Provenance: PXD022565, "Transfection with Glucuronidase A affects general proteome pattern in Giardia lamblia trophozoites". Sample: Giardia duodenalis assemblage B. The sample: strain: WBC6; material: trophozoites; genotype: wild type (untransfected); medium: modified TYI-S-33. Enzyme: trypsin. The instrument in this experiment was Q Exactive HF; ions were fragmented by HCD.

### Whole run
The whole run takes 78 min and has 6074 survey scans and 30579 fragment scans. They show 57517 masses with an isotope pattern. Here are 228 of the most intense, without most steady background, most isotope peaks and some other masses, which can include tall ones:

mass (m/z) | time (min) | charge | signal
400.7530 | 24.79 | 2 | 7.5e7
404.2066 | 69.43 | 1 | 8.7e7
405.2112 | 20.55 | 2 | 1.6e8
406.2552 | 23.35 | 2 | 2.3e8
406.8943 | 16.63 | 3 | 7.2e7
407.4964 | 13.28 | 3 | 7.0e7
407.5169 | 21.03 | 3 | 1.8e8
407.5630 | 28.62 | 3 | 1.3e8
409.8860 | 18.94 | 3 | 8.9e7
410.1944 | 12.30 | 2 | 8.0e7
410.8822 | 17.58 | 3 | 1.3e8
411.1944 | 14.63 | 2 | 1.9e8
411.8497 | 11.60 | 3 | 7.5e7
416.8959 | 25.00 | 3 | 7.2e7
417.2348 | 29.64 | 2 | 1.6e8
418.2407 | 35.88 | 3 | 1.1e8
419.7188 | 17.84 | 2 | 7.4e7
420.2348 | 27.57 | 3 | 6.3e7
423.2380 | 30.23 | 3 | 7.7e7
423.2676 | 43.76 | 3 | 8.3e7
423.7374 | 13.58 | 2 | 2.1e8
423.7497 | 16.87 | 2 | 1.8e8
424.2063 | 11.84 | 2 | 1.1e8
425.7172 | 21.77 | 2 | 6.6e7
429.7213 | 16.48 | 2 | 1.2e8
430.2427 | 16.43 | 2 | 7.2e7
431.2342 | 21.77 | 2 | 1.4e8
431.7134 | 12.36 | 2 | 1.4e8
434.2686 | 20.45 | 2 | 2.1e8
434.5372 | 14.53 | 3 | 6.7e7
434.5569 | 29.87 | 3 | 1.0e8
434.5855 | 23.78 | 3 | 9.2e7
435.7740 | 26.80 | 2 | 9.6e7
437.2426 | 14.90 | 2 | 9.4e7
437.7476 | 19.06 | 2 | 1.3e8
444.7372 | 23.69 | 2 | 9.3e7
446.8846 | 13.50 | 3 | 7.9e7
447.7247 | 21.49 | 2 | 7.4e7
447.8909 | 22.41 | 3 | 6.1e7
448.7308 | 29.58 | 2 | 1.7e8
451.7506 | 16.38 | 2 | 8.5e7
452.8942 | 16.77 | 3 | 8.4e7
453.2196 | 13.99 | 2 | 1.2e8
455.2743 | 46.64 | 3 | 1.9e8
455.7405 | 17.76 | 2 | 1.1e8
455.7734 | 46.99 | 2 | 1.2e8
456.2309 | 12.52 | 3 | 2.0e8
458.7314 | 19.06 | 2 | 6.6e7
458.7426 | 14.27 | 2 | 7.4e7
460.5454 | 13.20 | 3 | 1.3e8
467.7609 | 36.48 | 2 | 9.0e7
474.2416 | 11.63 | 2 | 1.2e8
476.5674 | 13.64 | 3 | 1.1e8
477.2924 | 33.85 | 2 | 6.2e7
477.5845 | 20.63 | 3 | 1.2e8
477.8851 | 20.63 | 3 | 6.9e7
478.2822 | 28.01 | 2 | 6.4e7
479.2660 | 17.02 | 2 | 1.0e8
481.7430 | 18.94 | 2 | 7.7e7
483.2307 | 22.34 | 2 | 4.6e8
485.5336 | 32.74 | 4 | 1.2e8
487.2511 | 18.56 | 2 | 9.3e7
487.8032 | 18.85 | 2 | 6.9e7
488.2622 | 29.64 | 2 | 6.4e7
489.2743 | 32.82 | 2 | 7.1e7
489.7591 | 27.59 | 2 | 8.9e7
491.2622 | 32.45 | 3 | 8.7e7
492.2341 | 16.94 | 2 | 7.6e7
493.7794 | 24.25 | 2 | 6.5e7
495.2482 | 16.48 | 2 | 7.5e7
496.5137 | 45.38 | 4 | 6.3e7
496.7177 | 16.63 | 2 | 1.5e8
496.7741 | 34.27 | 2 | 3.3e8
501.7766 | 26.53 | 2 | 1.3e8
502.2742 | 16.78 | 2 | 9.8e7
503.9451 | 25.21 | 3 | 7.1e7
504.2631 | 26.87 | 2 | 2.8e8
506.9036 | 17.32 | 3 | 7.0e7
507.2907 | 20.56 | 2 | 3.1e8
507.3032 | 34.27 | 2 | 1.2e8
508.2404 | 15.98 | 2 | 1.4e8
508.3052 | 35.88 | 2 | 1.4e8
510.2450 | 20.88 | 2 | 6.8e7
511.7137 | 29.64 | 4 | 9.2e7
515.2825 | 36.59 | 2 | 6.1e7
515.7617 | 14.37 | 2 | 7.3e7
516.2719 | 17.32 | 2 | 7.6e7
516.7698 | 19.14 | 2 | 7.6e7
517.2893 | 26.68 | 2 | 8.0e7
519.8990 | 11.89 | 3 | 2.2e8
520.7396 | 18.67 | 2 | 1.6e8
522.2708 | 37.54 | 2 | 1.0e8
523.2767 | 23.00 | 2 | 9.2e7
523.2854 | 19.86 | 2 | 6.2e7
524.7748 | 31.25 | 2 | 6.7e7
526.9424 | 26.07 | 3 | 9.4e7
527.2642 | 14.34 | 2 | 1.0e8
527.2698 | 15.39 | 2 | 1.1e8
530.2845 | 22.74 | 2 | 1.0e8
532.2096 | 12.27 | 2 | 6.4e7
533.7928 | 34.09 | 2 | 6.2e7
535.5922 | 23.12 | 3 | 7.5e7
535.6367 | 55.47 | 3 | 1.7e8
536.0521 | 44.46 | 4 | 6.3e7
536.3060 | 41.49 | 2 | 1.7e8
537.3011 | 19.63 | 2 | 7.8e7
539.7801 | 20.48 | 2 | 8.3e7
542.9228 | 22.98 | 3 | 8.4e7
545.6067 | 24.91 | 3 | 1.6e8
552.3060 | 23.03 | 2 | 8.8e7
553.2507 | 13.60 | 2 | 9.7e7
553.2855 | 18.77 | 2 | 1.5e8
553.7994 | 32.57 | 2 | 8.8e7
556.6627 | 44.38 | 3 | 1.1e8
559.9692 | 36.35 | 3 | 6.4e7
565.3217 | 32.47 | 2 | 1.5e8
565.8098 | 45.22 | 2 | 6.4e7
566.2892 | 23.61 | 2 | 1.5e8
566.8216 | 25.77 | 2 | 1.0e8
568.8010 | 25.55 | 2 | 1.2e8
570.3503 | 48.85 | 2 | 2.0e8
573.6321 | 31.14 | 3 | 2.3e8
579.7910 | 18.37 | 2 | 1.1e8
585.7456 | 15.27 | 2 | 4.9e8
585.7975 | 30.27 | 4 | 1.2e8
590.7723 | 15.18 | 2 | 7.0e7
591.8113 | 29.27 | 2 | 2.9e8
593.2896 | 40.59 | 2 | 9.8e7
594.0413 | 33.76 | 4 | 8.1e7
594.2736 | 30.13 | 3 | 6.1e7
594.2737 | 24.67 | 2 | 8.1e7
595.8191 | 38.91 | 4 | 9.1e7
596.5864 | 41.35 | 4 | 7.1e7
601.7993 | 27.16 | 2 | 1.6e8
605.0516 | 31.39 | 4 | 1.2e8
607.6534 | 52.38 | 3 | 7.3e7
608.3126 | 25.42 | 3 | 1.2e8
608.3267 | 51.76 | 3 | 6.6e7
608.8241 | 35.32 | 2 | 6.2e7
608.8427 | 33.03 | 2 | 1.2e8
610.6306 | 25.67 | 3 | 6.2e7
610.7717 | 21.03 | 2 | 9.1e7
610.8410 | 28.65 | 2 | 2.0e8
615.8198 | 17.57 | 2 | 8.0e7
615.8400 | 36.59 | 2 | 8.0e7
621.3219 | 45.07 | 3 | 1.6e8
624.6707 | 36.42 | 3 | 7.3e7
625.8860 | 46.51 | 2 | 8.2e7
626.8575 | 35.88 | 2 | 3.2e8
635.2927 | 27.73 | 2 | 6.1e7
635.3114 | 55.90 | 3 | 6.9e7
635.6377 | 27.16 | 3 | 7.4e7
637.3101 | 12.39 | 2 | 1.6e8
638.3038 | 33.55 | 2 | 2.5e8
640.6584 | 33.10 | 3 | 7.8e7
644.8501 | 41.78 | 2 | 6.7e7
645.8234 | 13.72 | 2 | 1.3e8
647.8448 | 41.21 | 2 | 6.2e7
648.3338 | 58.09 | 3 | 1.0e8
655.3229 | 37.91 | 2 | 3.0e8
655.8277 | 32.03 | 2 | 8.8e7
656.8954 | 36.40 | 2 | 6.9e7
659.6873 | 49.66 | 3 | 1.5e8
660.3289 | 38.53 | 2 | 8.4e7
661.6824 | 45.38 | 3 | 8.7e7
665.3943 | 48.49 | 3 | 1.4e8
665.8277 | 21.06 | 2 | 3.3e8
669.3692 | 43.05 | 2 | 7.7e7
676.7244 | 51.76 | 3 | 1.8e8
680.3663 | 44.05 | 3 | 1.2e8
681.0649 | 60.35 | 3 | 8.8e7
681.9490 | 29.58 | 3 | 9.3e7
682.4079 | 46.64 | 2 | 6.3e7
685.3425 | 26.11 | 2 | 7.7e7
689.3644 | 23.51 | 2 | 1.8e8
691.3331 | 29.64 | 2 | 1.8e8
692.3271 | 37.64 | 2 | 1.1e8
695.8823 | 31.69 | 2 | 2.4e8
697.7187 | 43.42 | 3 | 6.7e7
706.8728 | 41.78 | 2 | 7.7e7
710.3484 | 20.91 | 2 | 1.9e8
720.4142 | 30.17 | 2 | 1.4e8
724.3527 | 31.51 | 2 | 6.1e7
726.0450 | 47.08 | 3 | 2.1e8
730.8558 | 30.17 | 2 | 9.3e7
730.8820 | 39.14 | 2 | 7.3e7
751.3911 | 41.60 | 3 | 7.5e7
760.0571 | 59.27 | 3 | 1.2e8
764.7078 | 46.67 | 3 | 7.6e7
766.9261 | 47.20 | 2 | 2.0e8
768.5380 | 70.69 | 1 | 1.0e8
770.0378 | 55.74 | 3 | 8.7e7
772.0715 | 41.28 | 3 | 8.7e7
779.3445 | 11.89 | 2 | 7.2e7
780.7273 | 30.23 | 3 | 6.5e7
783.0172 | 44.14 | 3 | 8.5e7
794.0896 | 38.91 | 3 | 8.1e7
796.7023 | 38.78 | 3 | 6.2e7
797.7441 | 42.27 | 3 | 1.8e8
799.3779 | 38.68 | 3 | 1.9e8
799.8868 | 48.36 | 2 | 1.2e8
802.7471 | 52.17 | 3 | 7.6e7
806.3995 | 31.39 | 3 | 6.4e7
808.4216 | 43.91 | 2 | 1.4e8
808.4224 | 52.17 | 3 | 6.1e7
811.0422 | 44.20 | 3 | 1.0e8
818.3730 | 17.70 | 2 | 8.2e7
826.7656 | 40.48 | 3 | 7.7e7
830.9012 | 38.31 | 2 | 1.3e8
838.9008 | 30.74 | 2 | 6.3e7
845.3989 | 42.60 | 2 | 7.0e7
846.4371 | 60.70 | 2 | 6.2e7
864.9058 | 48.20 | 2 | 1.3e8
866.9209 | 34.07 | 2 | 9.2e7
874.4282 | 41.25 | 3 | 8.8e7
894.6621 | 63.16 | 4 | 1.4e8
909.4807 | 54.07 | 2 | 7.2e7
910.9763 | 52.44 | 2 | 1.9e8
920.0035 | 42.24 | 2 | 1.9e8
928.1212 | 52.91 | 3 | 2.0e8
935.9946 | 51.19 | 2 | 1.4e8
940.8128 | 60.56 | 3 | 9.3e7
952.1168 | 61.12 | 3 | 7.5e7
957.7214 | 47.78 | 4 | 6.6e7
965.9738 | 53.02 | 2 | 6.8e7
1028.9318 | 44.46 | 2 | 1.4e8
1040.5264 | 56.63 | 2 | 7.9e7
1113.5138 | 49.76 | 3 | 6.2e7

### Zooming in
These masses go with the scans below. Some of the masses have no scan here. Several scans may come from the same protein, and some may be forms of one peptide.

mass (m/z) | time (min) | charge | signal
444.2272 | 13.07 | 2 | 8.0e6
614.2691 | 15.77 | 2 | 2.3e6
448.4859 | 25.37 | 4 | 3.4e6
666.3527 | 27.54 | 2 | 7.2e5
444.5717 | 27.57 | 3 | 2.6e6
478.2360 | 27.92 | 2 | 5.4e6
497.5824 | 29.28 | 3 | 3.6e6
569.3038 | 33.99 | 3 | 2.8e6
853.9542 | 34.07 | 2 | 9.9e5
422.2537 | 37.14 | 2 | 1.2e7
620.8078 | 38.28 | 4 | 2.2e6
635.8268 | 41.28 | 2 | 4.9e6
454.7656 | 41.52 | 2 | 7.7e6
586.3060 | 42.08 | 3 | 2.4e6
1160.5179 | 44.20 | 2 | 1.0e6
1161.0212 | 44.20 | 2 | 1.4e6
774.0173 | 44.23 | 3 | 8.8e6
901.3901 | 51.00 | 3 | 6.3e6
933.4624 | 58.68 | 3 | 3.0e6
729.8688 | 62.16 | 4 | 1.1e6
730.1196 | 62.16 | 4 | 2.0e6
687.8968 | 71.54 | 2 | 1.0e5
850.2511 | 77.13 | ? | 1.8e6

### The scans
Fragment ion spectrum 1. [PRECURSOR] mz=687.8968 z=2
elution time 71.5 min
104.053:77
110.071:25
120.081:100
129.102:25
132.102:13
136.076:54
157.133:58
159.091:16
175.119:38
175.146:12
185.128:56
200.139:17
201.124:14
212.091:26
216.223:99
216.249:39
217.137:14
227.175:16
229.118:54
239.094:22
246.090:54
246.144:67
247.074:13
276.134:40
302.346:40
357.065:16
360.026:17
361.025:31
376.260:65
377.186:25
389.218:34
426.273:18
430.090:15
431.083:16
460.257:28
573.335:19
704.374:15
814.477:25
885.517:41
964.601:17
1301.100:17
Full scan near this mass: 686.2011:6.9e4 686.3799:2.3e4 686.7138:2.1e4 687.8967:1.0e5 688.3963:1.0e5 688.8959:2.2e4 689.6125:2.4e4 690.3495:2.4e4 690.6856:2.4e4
Marked peaks:
132.102 y1
246.144 y2
377.186 y3
185.128 b2
460.257 b4
573.335 b5
814.477 b7
885.517 b8
229.118 y2-NH3
157.133 a2
227.175 internal-LL
246.090 internal-MN
276.134 internal-FQ
389.218 internal-IFQ
426.273 internal-LLQA
104.053 immonium M
120.081 immonium F
Rank 1: AIFQLLQAIMNI [firm, 99%]
From: Translation initiation factor eIF2B subunit beta (QR46_4063, A0A132NPP9)

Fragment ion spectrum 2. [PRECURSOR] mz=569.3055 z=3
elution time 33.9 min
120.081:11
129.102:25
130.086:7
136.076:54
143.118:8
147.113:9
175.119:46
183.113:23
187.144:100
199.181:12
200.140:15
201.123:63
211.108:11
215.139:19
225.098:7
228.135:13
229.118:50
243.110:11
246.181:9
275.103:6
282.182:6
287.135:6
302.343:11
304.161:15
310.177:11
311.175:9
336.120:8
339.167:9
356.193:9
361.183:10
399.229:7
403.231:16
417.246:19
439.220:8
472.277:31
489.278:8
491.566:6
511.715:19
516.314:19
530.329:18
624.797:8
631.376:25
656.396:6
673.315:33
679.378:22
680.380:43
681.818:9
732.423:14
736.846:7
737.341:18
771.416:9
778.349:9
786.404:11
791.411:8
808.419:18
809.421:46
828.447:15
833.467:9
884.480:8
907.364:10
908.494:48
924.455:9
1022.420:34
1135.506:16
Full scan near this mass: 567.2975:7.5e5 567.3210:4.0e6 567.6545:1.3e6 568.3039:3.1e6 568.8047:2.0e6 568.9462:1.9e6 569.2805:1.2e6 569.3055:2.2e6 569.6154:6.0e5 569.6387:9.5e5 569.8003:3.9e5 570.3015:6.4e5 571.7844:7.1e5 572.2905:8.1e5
Marked peaks:
175.119 y1
304.161 y2
417.246 y3
530.329 y4
631.376 y5
732.423 y6
833.467 y7
673.315 b6
786.404 b7
287.135 y2-NH3
399.229 y3-H2O
Rank 1: KLNSDDLSTTTLLER [firm, 99%]
Probable co-eluting peptide: TLQNLIDEC(+57.02)EKADR (3+, m/z 568.95): b2 215.139, y3 361.183, y4 489.278, y6 778.349, y8 1022.420, y9 1135.506

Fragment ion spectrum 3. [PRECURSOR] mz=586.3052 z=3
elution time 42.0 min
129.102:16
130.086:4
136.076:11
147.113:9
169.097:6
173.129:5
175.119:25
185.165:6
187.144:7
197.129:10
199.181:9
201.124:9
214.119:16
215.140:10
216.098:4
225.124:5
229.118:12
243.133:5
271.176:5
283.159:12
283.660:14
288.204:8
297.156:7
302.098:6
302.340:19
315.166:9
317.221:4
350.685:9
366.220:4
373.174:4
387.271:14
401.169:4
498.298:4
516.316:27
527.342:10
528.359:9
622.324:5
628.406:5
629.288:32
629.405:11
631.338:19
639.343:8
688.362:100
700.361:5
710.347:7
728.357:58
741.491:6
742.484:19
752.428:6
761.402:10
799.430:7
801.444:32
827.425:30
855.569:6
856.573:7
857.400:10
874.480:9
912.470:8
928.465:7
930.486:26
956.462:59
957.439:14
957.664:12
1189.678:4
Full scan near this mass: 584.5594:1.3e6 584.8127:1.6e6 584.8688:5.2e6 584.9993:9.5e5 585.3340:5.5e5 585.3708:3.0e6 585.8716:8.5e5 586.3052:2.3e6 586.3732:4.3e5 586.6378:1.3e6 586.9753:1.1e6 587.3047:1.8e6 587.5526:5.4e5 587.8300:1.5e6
Marked peaks:
175.119 y1
288.204 y2
387.271 y3
516.316 y4
631.338 y5
688.362 y6
801.444 y7
930.486 y8
629.288 b5
728.357 b6
827.425 b7
956.462 b8
271.176 y2-NH3
498.298 y4-H2O
912.470 y8-H2O
710.347 b6-H2O
700.361 a6
799.430 a7
201.124 internal-EV-CO
215.140 internal-EL-CO
225.124 internal-EL-H2O
229.118 internal-EV
243.133 internal-EL
302.098 internal-GDE
401.169 internal-GDEV
Rank 1: VDREEVVELGDEVLR [firm, 99%]
Probable co-eluting peptide: VNTLITPLGLK (2+, m/z 584.87): y1 147.113, b2 214.119, b3 315.166, y3 317.221, y6 628.406, y7 741.491

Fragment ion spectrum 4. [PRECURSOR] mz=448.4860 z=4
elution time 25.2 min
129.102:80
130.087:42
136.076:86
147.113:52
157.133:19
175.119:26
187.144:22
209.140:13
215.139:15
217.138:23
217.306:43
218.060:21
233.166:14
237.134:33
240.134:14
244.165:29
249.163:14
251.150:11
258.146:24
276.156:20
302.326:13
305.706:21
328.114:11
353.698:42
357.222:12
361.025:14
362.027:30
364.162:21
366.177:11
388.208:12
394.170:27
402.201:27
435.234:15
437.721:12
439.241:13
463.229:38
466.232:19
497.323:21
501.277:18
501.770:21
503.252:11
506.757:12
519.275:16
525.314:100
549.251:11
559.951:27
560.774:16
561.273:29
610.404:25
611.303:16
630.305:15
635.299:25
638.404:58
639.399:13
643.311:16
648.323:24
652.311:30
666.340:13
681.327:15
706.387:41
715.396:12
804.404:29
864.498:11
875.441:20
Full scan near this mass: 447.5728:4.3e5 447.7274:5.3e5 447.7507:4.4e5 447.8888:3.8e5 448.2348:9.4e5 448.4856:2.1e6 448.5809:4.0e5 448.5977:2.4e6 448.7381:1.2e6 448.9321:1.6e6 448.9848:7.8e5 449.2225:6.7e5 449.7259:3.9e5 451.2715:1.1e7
Marked peaks:
147.113 y1
276.156 y2
519.275 y5
648.323 y6
804.404 y8
875.441 y9
506.757 y10^2
559.951 y16^3
129.102 y1-H2O
130.087 y1-NH3
258.146 y2-H2O
501.277 y5-H2O
630.305 y6-H2O
Rank 1: IGC(+57.02)IHVVHAGVEGSVEK [tentative, 50%]; IGC(+57.02)LHVVHAGVEGSVEK [tentative, 50%]
Leucine and isoleucine cannot be told apart here.
From: Aspartate aminotransferase (QR46_2585, A0A132NTM9)
Probable co-eluting peptide: SLRPALPEHVPK (3+, m/z 448.60): y2 244.165, b3 357.222, b5 525.314, y6 706.387, b8 864.498

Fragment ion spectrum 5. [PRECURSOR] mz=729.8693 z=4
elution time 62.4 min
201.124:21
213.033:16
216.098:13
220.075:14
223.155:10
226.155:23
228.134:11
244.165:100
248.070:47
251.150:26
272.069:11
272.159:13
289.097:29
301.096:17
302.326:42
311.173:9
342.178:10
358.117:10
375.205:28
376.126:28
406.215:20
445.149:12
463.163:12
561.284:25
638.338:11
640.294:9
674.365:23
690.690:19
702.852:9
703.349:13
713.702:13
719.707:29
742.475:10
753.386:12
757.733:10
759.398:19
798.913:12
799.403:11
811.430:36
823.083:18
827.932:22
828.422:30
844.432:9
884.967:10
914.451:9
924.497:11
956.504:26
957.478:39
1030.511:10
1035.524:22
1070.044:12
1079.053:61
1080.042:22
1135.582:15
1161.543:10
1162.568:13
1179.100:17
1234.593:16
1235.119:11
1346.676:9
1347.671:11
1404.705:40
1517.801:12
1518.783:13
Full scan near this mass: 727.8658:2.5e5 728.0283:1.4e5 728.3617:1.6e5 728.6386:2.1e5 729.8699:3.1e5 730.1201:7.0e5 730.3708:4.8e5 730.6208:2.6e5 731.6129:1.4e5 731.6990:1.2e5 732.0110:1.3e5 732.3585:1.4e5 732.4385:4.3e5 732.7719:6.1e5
Marked peaks:
244.165 y2
375.205 y3
561.284 y4
674.365 y5
811.430 y6
406.215 y6^2
924.497 y7
1347.671 y10
1404.705 y11
702.852 y11^2
1517.801 y12
759.398 y12^2
827.932 y13^2
956.504 y16^2
1035.524 y18^2
690.690 y18^3
1079.053 y19^2
719.707 y19^3
1135.582 y20^2
1179.100 y21^2
272.159 b3
226.155 y2-H2O
1070.044 y19-H2O^2
914.451 b18-H2O^2
201.124 internal-SL
216.098 internal-QS
220.075 internal-SC(+57.02)-CO
223.155 internal-LH-CO
248.070 internal-SC(+57.02)
251.150 internal-LH
289.097 internal-C(+57.02)Q
358.117 internal-SC(+57.02)Q-H2O
376.126 internal-SC(+57.02)Q
703.349 y11^2+i
Rank 1: IASC(+57.02)QSLSGTGSLHIGFEFLHLWMPK [firm, 99%]
From: Aspartate aminotransferase (QR46_2585, A0A132NTM9)

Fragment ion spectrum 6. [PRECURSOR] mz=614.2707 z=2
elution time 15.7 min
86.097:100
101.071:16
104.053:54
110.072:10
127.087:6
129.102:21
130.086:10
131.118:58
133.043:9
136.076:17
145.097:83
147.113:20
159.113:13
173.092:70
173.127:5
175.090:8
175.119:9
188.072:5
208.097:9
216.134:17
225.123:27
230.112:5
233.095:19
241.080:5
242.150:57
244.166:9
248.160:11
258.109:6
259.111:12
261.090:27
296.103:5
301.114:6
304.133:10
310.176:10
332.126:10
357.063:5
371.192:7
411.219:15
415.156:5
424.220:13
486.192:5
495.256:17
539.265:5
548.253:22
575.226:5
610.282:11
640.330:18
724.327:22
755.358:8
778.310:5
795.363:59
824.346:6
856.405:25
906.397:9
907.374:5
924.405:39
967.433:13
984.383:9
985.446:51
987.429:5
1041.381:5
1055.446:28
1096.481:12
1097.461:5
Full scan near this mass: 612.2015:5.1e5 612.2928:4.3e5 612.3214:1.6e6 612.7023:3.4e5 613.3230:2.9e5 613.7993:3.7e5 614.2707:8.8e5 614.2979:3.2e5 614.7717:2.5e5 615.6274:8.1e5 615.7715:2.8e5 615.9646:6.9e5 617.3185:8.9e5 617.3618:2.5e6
Marked peaks:
147.113 y1
310.176 y2
424.220 y3
495.256 y4
610.282 y5
724.327 y6
795.363 y7
924.405 y8
1055.446 y9
173.092 b2
304.133 b3
129.102 y1-H2O
130.086 y1-NH3
906.397 y8-H2O
907.374 y8-NH3
145.097 a2
301.114 internal-AND
332.126 internal-AME
415.156 internal-NDAN
104.053 immonium M
136.076 immonium Y
Rank 1: TAMEANDANYK [firm, 99%]
Probable co-eluting peptide: LQETDTQYTK (2+, m/z 613.80): b2 242.150, y2 248.160, b3 371.192, y5 640.330, y6 755.358, y7 856.405, y8 985.446

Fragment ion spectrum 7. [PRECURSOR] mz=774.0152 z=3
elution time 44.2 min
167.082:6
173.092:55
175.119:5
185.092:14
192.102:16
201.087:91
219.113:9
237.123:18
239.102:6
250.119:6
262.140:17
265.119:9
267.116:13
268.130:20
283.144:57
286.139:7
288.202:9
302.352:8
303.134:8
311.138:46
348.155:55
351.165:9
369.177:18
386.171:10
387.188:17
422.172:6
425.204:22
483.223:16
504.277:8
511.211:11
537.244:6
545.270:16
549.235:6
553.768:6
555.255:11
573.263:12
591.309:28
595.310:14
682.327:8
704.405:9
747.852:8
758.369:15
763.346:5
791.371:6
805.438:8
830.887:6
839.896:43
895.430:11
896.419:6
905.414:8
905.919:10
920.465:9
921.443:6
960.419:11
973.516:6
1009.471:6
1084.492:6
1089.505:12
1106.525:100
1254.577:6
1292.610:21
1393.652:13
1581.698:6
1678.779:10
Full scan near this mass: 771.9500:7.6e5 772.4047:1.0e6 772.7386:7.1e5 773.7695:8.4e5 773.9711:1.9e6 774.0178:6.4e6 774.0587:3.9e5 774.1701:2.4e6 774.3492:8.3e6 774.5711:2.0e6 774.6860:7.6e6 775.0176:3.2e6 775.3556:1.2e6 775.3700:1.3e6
Marked peaks:
262.140 y2
425.204 y3
595.310 y5
758.369 y6
895.430 y7
1009.471 y8
1106.525 y9
553.768 y9^2
1292.610 y10
1393.652 y11
747.852 y12^2
791.371 y13^2
1678.779 y14
839.896 y14^2
905.414 y15^2
201.087 b2
348.155 b3
511.211 b4
1089.505 y9-NH3
830.887 y14-H2O^2
896.419 y15-H2O^2
173.092 a2
483.223 a4
167.082 internal-PS-H2O
185.092 internal-PS
268.130 internal-PST-H2O
283.144 internal-FY-CO
286.139 internal-PST
311.138 internal-FY
387.188 internal-PSTT
573.263 internal-PSTTW
682.327 internal-PNHYGI
905.919 y15^2+i
Rank 1: AEFYMPSTTWPNHYGIYDK [firm, 99%]
From: Aspartate aminotransferase (QR46_2585, A0A132NTM9)

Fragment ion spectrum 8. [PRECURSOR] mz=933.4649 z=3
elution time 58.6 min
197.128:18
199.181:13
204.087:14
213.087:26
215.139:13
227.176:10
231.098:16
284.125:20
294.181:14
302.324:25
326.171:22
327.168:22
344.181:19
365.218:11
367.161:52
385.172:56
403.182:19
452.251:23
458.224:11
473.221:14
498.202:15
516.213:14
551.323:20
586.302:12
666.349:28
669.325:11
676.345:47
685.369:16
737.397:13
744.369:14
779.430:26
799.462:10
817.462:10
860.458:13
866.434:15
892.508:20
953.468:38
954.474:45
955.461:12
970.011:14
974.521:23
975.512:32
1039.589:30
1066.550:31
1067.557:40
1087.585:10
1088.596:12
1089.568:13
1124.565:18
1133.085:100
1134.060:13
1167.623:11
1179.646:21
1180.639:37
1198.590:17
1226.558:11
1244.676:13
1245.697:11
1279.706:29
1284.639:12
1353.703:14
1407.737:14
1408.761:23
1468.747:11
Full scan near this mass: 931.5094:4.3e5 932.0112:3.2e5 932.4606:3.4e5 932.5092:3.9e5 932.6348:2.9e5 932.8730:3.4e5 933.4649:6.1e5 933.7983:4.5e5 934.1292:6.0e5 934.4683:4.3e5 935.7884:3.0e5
Marked peaks:
294.181 y2
365.218 y3
452.251 y4
551.323 y5
666.349 y6
779.430 y7
892.508 y8
1039.589 y9
1167.623 y10
1353.703 y11
1468.747 y12
970.011 y16^2
1133.085 y19^2
1198.590 y20^2
1284.639 y22^2
231.098 b2
403.182 b4
1124.565 y19-NH3^2
213.087 b2-H2O
284.125 b3-H2O
385.172 b4-H2O
516.213 b5-H2O
955.461 b9-H2O
327.168 internal-PTQ
669.325 internal-PTQLND
Rank 1: ETATMPTQLNDKDWQFIIDVSAFK [firm, 99%]

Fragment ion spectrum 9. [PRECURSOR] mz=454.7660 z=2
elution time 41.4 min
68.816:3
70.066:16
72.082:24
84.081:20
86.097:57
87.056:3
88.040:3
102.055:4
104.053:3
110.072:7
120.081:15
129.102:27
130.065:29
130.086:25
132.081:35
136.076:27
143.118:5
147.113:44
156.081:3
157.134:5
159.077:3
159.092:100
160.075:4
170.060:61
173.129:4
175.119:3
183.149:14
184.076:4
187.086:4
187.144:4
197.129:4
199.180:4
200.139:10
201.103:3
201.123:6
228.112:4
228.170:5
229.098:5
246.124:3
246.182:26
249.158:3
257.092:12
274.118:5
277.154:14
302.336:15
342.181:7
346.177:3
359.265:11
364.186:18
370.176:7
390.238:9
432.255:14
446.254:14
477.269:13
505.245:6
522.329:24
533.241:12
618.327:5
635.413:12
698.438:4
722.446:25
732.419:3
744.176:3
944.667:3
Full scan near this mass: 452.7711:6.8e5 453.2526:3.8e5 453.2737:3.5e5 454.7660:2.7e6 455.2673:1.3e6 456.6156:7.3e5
Marked peaks:
147.113 y1
246.182 y2
359.265 y3
522.329 y4
635.413 y5
722.446 y6
274.118 b2
129.102 y1-H2O
130.086 y1-NH3
228.170 y2-H2O
246.124 a2
446.254 precursor-NH3^2
173.129 internal-SI-CO
201.123 internal-SI
249.158 internal-IY-CO
277.154 internal-IY
346.177 internal-SIY-H2O
364.186 internal-SIY
390.238 internal-IYL
477.269 internal-SIYL
72.082 immonium V
84.081 immonium K-NH3
86.097 immonium L/I
136.076 immonium Y
159.092 immonium W
Rank 1: WSIYLVK [firm, 99%]
From: Aspartate aminotransferase (QR46_2585, A0A132NTM9)

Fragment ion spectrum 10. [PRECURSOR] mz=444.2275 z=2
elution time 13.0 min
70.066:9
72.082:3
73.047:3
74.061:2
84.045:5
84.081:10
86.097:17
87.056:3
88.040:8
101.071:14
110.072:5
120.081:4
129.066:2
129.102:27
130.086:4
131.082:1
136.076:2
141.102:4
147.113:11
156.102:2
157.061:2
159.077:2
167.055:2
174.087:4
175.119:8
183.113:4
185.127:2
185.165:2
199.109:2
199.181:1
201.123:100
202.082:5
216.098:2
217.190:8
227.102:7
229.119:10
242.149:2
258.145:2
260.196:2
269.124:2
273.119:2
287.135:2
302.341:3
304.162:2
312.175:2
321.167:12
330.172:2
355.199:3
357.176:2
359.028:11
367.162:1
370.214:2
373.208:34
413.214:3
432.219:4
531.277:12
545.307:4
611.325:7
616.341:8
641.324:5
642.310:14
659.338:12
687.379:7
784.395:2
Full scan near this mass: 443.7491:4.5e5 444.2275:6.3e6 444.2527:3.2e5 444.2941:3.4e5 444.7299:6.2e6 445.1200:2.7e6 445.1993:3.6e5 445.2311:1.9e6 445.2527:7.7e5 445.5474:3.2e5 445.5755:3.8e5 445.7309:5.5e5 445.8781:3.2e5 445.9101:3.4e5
Marked peaks:
147.113 y1
373.208 y3
531.277 y5
659.338 y6
330.172 y6^2
229.119 b2
357.176 b3
129.102 y1-H2O
130.086 y1-NH3
258.145 y2-H2O
355.199 y3-H2O
641.324 y6-H2O
642.310 y6-NH3
321.167 y6-H2O^2
88.040 a1
201.123 a2
131.082 internal-SA-CO
159.077 internal-SA
199.109 internal-PE-CO
216.098 internal-QS
227.102 internal-PE
242.149 internal-IQ
269.124 internal-QSA-H2O
287.135 internal-QSA
70.066 immonium P
84.045 immonium E-H2O
84.081 immonium K-NH3
86.097 immonium L/I
101.071 immonium Q
Rank 1: DIQSAPEK [good, 95%]
From: Aspartate aminotransferase (QR46_2585, A0A132NTM9)
Probable co-eluting peptide: NSAALQER (2+, m/z 444.73): y1 175.119, b2 202.082, b3 273.119, y2 304.162, y3 432.219, y4 545.307, y5 616.341, y6 687.379

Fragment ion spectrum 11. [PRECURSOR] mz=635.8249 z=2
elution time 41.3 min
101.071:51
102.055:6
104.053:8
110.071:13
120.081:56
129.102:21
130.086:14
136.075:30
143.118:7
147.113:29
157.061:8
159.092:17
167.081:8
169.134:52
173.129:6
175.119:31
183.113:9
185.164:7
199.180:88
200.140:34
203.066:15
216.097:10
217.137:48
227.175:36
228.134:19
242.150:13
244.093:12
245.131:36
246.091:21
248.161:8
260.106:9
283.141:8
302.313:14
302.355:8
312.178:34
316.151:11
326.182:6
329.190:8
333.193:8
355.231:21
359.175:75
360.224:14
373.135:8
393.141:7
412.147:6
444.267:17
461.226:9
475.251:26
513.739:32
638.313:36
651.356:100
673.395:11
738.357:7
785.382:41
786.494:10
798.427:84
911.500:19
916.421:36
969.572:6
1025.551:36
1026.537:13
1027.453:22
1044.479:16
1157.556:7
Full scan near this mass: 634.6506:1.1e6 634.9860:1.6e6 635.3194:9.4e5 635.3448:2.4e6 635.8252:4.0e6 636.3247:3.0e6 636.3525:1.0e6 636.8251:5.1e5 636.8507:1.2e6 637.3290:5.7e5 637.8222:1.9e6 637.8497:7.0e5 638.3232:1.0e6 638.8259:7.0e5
Marked peaks:
147.113 y1
360.224 y3
475.251 y4
638.313 y5
785.382 y6
916.421 y7
1044.479 y8
1157.556 y9
227.175 b2
355.231 b3
129.102 y1-H2O
130.086 y1-NH3
1027.453 y8-NH3
513.739 y8-H2O^2
199.180 a2
393.141 internal-YDN
101.071 immonium Q
104.053 immonium M
120.081 immonium F
136.075 immonium Y
Rank 1: LLQMFYDNVK [good, 90%]
From: Aspartate aminotransferase (QR46_2585, A0A132NTM9)
Probable co-eluting peptide: LMNIFPLEHR (2+, m/z 635.34): y1 175.119, b2 245.131, y2 312.178, b3 359.175, y5 651.356, y6 798.427, y8 1025.551

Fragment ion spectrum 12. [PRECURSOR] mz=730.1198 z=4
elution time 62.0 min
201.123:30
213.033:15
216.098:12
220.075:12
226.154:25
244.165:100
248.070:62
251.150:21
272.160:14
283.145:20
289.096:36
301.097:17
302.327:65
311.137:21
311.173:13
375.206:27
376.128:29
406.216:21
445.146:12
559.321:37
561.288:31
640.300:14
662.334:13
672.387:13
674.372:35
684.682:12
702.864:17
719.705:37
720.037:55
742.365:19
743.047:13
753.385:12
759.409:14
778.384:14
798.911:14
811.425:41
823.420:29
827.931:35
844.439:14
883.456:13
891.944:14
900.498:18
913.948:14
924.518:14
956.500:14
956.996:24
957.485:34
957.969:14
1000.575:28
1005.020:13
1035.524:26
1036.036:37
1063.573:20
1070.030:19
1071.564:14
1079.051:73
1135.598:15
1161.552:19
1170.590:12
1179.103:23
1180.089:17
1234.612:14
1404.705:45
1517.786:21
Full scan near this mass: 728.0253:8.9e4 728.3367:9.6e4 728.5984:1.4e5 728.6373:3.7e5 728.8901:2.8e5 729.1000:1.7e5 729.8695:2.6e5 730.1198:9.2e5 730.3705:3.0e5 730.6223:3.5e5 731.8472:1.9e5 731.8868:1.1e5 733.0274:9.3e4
Marked peaks:
244.165 y2
375.206 y3
561.288 y4
674.372 y5
811.425 y6
406.216 y6^2
924.518 y7
1071.564 y8
1404.705 y11
702.864 y11^2
1517.786 y12
759.409 y12^2
827.931 y13^2
956.500 y16^2
1035.524 y18^2
1079.051 y19^2
719.705 y19^3
1135.598 y20^2
1179.103 y21^2
272.160 b3
226.154 y2-H2O
1070.030 y19-H2O^2
1170.590 y21-NH3^2
1234.612 y22-NH3^2
742.365 b7-H2O
201.123 internal-SL
216.098 internal-QS
220.075 internal-SC(+57.02)-CO
248.070 internal-SC(+57.02)
251.150 internal-LH
289.096 internal-C(+57.02)Q
376.128 internal-SC(+57.02)Q
720.037 y19^3+i
956.996 y16^2+i
Rank 1: IASC(+57.02)QSLSGTGSLHIGFEFLHLWMPK isolated at M+1 [firm, 99%]
From: Aspartate aminotransferase (QR46_2585, A0A132NTM9)

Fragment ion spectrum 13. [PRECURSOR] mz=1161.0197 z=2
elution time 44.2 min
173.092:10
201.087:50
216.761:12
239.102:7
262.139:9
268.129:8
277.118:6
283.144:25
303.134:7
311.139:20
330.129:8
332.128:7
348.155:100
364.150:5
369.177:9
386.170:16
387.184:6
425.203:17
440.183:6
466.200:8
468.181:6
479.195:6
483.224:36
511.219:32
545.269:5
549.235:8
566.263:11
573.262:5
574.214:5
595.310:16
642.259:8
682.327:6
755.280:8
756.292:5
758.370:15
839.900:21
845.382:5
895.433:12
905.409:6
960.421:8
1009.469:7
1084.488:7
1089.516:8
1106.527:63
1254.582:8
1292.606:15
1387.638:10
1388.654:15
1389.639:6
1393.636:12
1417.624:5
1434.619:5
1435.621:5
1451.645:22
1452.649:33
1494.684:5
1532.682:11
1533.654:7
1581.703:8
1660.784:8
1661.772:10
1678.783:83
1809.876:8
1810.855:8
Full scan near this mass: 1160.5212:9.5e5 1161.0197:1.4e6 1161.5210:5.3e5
Marked peaks:
262.139 y2
425.203 y3
595.310 y5
758.370 y6
895.433 y7
1009.469 y8
1106.527 y9
1292.606 y10
1494.684 y12
1678.783 y14
839.900 y14^2
905.409 y15^2
201.087 b2
348.155 b3
511.219 b4
642.259 b5
1660.784 y14-H2O
1661.772 y14-NH3
173.092 a2
483.224 a4
277.118 internal-EF
283.144 internal-FY-CO
311.139 internal-FY
387.184 internal-PSTT
440.183 internal-EFY
479.195 internal-YMPS
682.327 internal-PNHYGI
Rank 1: AEFYMPSTTWPNHYGIYDK isolated at M+1 [firm, 99%]
From: Aspartate aminotransferase (QR46_2585, A0A132NTM9)

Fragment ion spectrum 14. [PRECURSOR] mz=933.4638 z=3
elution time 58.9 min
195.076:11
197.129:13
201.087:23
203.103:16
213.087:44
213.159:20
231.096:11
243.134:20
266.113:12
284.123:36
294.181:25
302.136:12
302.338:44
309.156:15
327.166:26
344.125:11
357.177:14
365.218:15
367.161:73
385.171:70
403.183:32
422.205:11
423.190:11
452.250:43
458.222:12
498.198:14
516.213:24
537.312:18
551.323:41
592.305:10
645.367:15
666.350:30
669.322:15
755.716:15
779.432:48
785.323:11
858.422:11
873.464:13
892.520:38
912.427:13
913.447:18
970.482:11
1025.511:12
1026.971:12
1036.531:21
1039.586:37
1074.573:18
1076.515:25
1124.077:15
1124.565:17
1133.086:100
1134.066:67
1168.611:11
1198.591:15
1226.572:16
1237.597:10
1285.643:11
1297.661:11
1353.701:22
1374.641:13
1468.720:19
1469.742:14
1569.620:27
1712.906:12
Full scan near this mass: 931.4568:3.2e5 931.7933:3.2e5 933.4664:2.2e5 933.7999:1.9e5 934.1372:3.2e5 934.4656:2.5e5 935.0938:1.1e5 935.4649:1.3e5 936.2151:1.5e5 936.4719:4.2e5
The same precursor as scan 8 and at about the same time. The peaks in common include that scan's y6, y7, y8, y9, y11, y12, y19^2 and y20^2.
Marked peaks:
294.181 y2
365.218 y3
452.250 y4
551.323 y5
666.350 y6
779.432 y7
892.520 y8
1039.586 y9
1353.701 y11
1468.720 y12
913.447 y15^2
1133.086 y19^2
1198.591 y20^2
231.096 b2
302.136 b3
403.183 b4
1025.511 y17-NH3^2
1124.077 y19-H2O^2
1124.565 y19-NH3^2
213.087 b2-H2O
284.123 b3-H2O
385.171 b4-H2O
516.213 b5-H2O
203.103 a2
309.156 internal-PTQ-H2O
327.166 internal-PTQ
669.322 internal-PTQLND
Rank 1: ETATMPTQLNDKDWQFIIDVSAFK [firm, 99%]

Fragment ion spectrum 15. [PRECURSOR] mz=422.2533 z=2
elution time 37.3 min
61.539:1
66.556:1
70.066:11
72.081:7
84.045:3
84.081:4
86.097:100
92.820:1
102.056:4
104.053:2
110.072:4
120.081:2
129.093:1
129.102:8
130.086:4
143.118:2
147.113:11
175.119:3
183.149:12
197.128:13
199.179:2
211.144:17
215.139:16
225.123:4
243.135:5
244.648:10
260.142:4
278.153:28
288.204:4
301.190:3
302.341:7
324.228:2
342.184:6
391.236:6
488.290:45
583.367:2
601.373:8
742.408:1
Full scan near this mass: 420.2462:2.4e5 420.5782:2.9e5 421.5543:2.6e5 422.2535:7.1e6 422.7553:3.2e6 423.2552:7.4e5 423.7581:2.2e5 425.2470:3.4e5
Marked peaks:
147.113 y1
278.153 y2
391.236 y3
488.290 y4
244.648 y4^2
601.373 y5
301.190 y5^2
243.135 b2
129.102 y1-H2O
130.086 y1-NH3
260.142 y2-H2O
225.123 b2-H2O
102.056 a1
215.139 a2
183.149 internal-LP-CO
211.144 internal-LP
324.228 internal-LLP
342.184 internal-PIM
70.066 immonium P
84.045 immonium E-H2O
84.081 immonium K-NH3
86.097 immonium L/I
104.053 immonium M
Rank 1: ELLPIMK [firm, 99%]
From: Aspartate aminotransferase (QR46_2585, A0A132NTM9)

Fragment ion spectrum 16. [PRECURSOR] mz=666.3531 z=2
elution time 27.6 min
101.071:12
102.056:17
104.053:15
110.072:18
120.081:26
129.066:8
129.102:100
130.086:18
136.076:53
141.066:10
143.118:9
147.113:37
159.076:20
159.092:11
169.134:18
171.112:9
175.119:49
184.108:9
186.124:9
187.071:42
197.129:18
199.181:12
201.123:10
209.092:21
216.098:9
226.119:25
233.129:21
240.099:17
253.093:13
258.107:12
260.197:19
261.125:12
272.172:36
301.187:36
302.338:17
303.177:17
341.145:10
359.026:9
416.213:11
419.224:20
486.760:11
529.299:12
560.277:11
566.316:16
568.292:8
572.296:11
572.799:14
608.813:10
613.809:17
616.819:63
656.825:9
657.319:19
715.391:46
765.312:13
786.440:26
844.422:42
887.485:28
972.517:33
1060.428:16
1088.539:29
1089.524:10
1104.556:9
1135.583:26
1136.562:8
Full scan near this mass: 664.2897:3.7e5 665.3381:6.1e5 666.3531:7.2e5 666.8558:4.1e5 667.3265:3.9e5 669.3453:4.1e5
Marked peaks:
175.119 y1
844.422 y6
972.517 y7
486.760 y7^2
1135.583 y8
568.292 y8^2
616.819 y9^2
197.129 b2
169.134 a2
102.056 immonium E
136.076 immonium Y
Rank 1: VPYKEYTYLR [firm, 99%]
From: Aspartate aminotransferase (QR46_2585, A0A132NTM9)

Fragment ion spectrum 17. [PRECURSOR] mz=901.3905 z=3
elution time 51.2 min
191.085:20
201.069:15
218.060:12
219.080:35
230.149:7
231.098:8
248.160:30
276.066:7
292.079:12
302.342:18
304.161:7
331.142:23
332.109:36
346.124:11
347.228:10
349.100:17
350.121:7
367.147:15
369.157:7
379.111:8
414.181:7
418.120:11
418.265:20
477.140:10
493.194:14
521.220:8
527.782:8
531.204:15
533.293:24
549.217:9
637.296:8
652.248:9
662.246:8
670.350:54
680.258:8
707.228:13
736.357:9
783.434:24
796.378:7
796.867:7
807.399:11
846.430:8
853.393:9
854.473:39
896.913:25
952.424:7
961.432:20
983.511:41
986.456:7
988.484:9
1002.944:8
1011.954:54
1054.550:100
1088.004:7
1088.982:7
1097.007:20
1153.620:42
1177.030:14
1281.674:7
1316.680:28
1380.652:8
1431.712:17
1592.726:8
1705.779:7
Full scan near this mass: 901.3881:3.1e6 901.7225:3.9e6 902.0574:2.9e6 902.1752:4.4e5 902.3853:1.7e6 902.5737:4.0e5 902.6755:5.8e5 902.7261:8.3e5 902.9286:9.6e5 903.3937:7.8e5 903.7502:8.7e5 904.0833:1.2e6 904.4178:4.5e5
Marked peaks:
248.160 y2
347.228 y3
418.265 y4
533.293 y5
670.350 y6
783.434 y7
854.473 y8
983.511 y9
1054.550 y10
527.782 y10^2
1153.620 y11
1316.680 y12
1431.712 y13
796.378 y14^2
1705.779 y15
853.393 y15^2
896.913 y16^2
961.432 y17^2
1011.954 y18^2
1097.007 y20^2
1177.030 y21^2
219.080 b2
350.121 b3
680.258 b6
230.149 y2-H2O
952.424 y17-H2O^2
1002.944 y18-H2O^2
1088.004 y20-H2O^2
201.069 b2-H2O
332.109 b3-H2O
662.246 b6-H2O
191.085 a2
218.060 internal-C(+57.02)G
231.098 internal-TE
276.066 internal-C(+57.02)D
292.079 internal-MC(+57.02)
331.142 internal-C(+57.02)GL
349.100 internal-MC(+57.02)G
379.111 internal-SMC(+57.02)
477.140 internal-SNC(+57.02)D
Rank 1: MSMC(+57.02)GLTESNC(+57.02)DYVAEAIHDAVTK [firm, 99%]
From: Aspartate aminotransferase (QR46_2585, A0A132NTM9)

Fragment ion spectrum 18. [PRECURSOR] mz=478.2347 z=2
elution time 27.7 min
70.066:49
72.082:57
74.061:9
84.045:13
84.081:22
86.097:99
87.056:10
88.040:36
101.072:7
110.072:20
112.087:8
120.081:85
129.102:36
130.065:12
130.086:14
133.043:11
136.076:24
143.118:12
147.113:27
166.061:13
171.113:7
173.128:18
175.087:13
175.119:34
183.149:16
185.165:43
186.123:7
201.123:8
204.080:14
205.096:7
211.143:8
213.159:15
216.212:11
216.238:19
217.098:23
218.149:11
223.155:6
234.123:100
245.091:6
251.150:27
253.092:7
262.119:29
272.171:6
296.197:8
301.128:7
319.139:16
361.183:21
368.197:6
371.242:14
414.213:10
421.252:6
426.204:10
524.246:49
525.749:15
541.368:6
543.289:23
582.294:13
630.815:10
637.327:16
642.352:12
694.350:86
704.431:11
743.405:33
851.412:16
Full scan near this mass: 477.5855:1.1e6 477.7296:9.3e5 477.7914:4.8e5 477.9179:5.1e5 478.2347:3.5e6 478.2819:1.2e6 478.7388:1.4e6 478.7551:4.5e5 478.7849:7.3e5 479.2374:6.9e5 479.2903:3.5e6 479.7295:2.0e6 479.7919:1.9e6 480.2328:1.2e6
Marked peaks:
175.119 y1
361.183 y3
524.246 y4
637.327 y5
694.350 y6
262.119 b2
319.139 b3
245.091 b2-NH3
301.128 b3-H2O
414.213 b4-H2O
87.056 a1
234.123 a2
143.118 internal-GL-CO
171.113 internal-GL
205.096 internal-FG
84.045 immonium E-H2O
86.097 immonium L/I
112.087 immonium R-NH3
120.081 immonium F
136.076 immonium Y
Rank 1: NFGLYGER [firm, 99%]
From: Aspartate aminotransferase (QR46_2585, A0A132NTM9)
Probable co-eluting peptide: VLTVGDVPR (2+, m/z 478.28): b2 213.159, y2 272.171, y3 371.242, y5 543.289, y6 642.352, y7 743.405

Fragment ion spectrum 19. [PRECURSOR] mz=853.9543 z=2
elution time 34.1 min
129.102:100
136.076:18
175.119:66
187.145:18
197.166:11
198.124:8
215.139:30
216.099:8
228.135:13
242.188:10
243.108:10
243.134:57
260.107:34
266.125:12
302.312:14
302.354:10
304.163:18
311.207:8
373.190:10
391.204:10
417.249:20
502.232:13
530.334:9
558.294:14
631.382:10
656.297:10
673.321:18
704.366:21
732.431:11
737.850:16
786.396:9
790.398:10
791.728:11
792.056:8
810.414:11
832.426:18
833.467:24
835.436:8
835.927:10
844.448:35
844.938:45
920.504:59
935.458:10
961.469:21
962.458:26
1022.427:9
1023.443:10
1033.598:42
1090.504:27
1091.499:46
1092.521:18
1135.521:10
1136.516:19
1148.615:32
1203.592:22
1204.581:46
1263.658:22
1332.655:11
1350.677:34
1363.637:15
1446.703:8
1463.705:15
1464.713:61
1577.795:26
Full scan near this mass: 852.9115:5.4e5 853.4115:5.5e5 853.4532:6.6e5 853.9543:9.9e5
Marked peaks:
175.119 y1
304.163 y2
417.249 y3
530.334 y4
631.382 y5
732.431 y6
833.467 y7
920.504 y8
1033.598 y9
1148.615 y10
1263.658 y11
1350.677 y12
1464.713 y13
1577.795 y14
242.188 b2
558.294 b5
673.321 b6
786.396 b7
1332.655 y12-H2O
1446.703 y13-H2O
656.297 b6-NH3
844.448 precursor-H2O^2
844.938 precursor-NH3^2
187.145 internal-TL-CO
215.139 internal-TL
228.135 internal-LN
243.134 internal-LE
Rank 1: KLNSDDLSTTTLLER isolated at M+1 [firm, 99%]

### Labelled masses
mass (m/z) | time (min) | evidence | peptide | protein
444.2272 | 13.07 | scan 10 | DIQSAPEK | Aspartate aminotransferase (A0A132NTM9)
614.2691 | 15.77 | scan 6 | TAMEANDANYK | -
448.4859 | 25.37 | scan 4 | IGC(+57.02)IHVVHAGVEGSVEK (I or L uncertain) | Aspartate aminotransferase (A0A132NTM9)
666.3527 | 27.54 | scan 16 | VPYKEYTYLR | Aspartate aminotransferase (A0A132NTM9)
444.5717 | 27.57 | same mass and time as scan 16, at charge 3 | VPYKEYTYLR | Aspartate aminotransferase (A0A132NTM9)
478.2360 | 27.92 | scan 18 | NFGLYGER | Aspartate aminotransferase (A0A132NTM9)
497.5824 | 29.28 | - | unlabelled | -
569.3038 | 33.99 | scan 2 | KLNSDDLSTTTLLER | -
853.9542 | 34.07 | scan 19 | KLNSDDLSTTTLLER isolated at M+1 | -
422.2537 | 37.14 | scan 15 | ELLPIMK | Aspartate aminotransferase (A0A132NTM9)
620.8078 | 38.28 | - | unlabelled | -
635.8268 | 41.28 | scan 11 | LLQMFYDNVK | Aspartate aminotransferase (A0A132NTM9)
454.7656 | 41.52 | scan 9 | WSIYLVK | Aspartate aminotransferase (A0A132NTM9)
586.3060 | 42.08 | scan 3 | VDREEVVELGDEVLR | -
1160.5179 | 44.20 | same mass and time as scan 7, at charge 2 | AEFYMPSTTWPNHYGIYDK | Aspartate aminotransferase (A0A132NTM9)
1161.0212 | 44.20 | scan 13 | AEFYMPSTTWPNHYGIYDK isolated at M+1 | Aspartate aminotransferase (A0A132NTM9)
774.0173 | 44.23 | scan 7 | AEFYMPSTTWPNHYGIYDK | Aspartate aminotransferase (A0A132NTM9)
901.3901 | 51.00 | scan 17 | MSMC(+57.02)GLTESNC(+57.02)DYVAEAIHDAVTK | Aspartate aminotransferase (A0A132NTM9)
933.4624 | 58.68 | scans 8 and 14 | ETATMPTQLNDKDWQFIIDVSAFK | -
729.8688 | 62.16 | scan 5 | IASC(+57.02)QSLSGTGSLHIGFEFLHLWMPK | Aspartate aminotransferase (A0A132NTM9)
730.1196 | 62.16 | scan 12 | IASC(+57.02)QSLSGTGSLHIGFEFLHLWMPK isolated at M+1 | Aspartate aminotransferase (A0A132NTM9)
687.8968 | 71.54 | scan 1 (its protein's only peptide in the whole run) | AIFQLLQAIMNI | Translation initiation factor eIF2B subunit beta (A0A132NPP9) (rests on one peptide)
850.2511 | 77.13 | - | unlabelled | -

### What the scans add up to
- Scans 4, 5, 7, 9, 10, 11, 12, 13, 15, 16, 17 and 18: 10 peptides of Aspartate aminotransferase (QR46_2585, A0A132NTM9). These scans cover residues 99-143, 150-159, 174-181, 205-211, 257-281, 321-330, 388-394 and 399-422 of its 427 residues.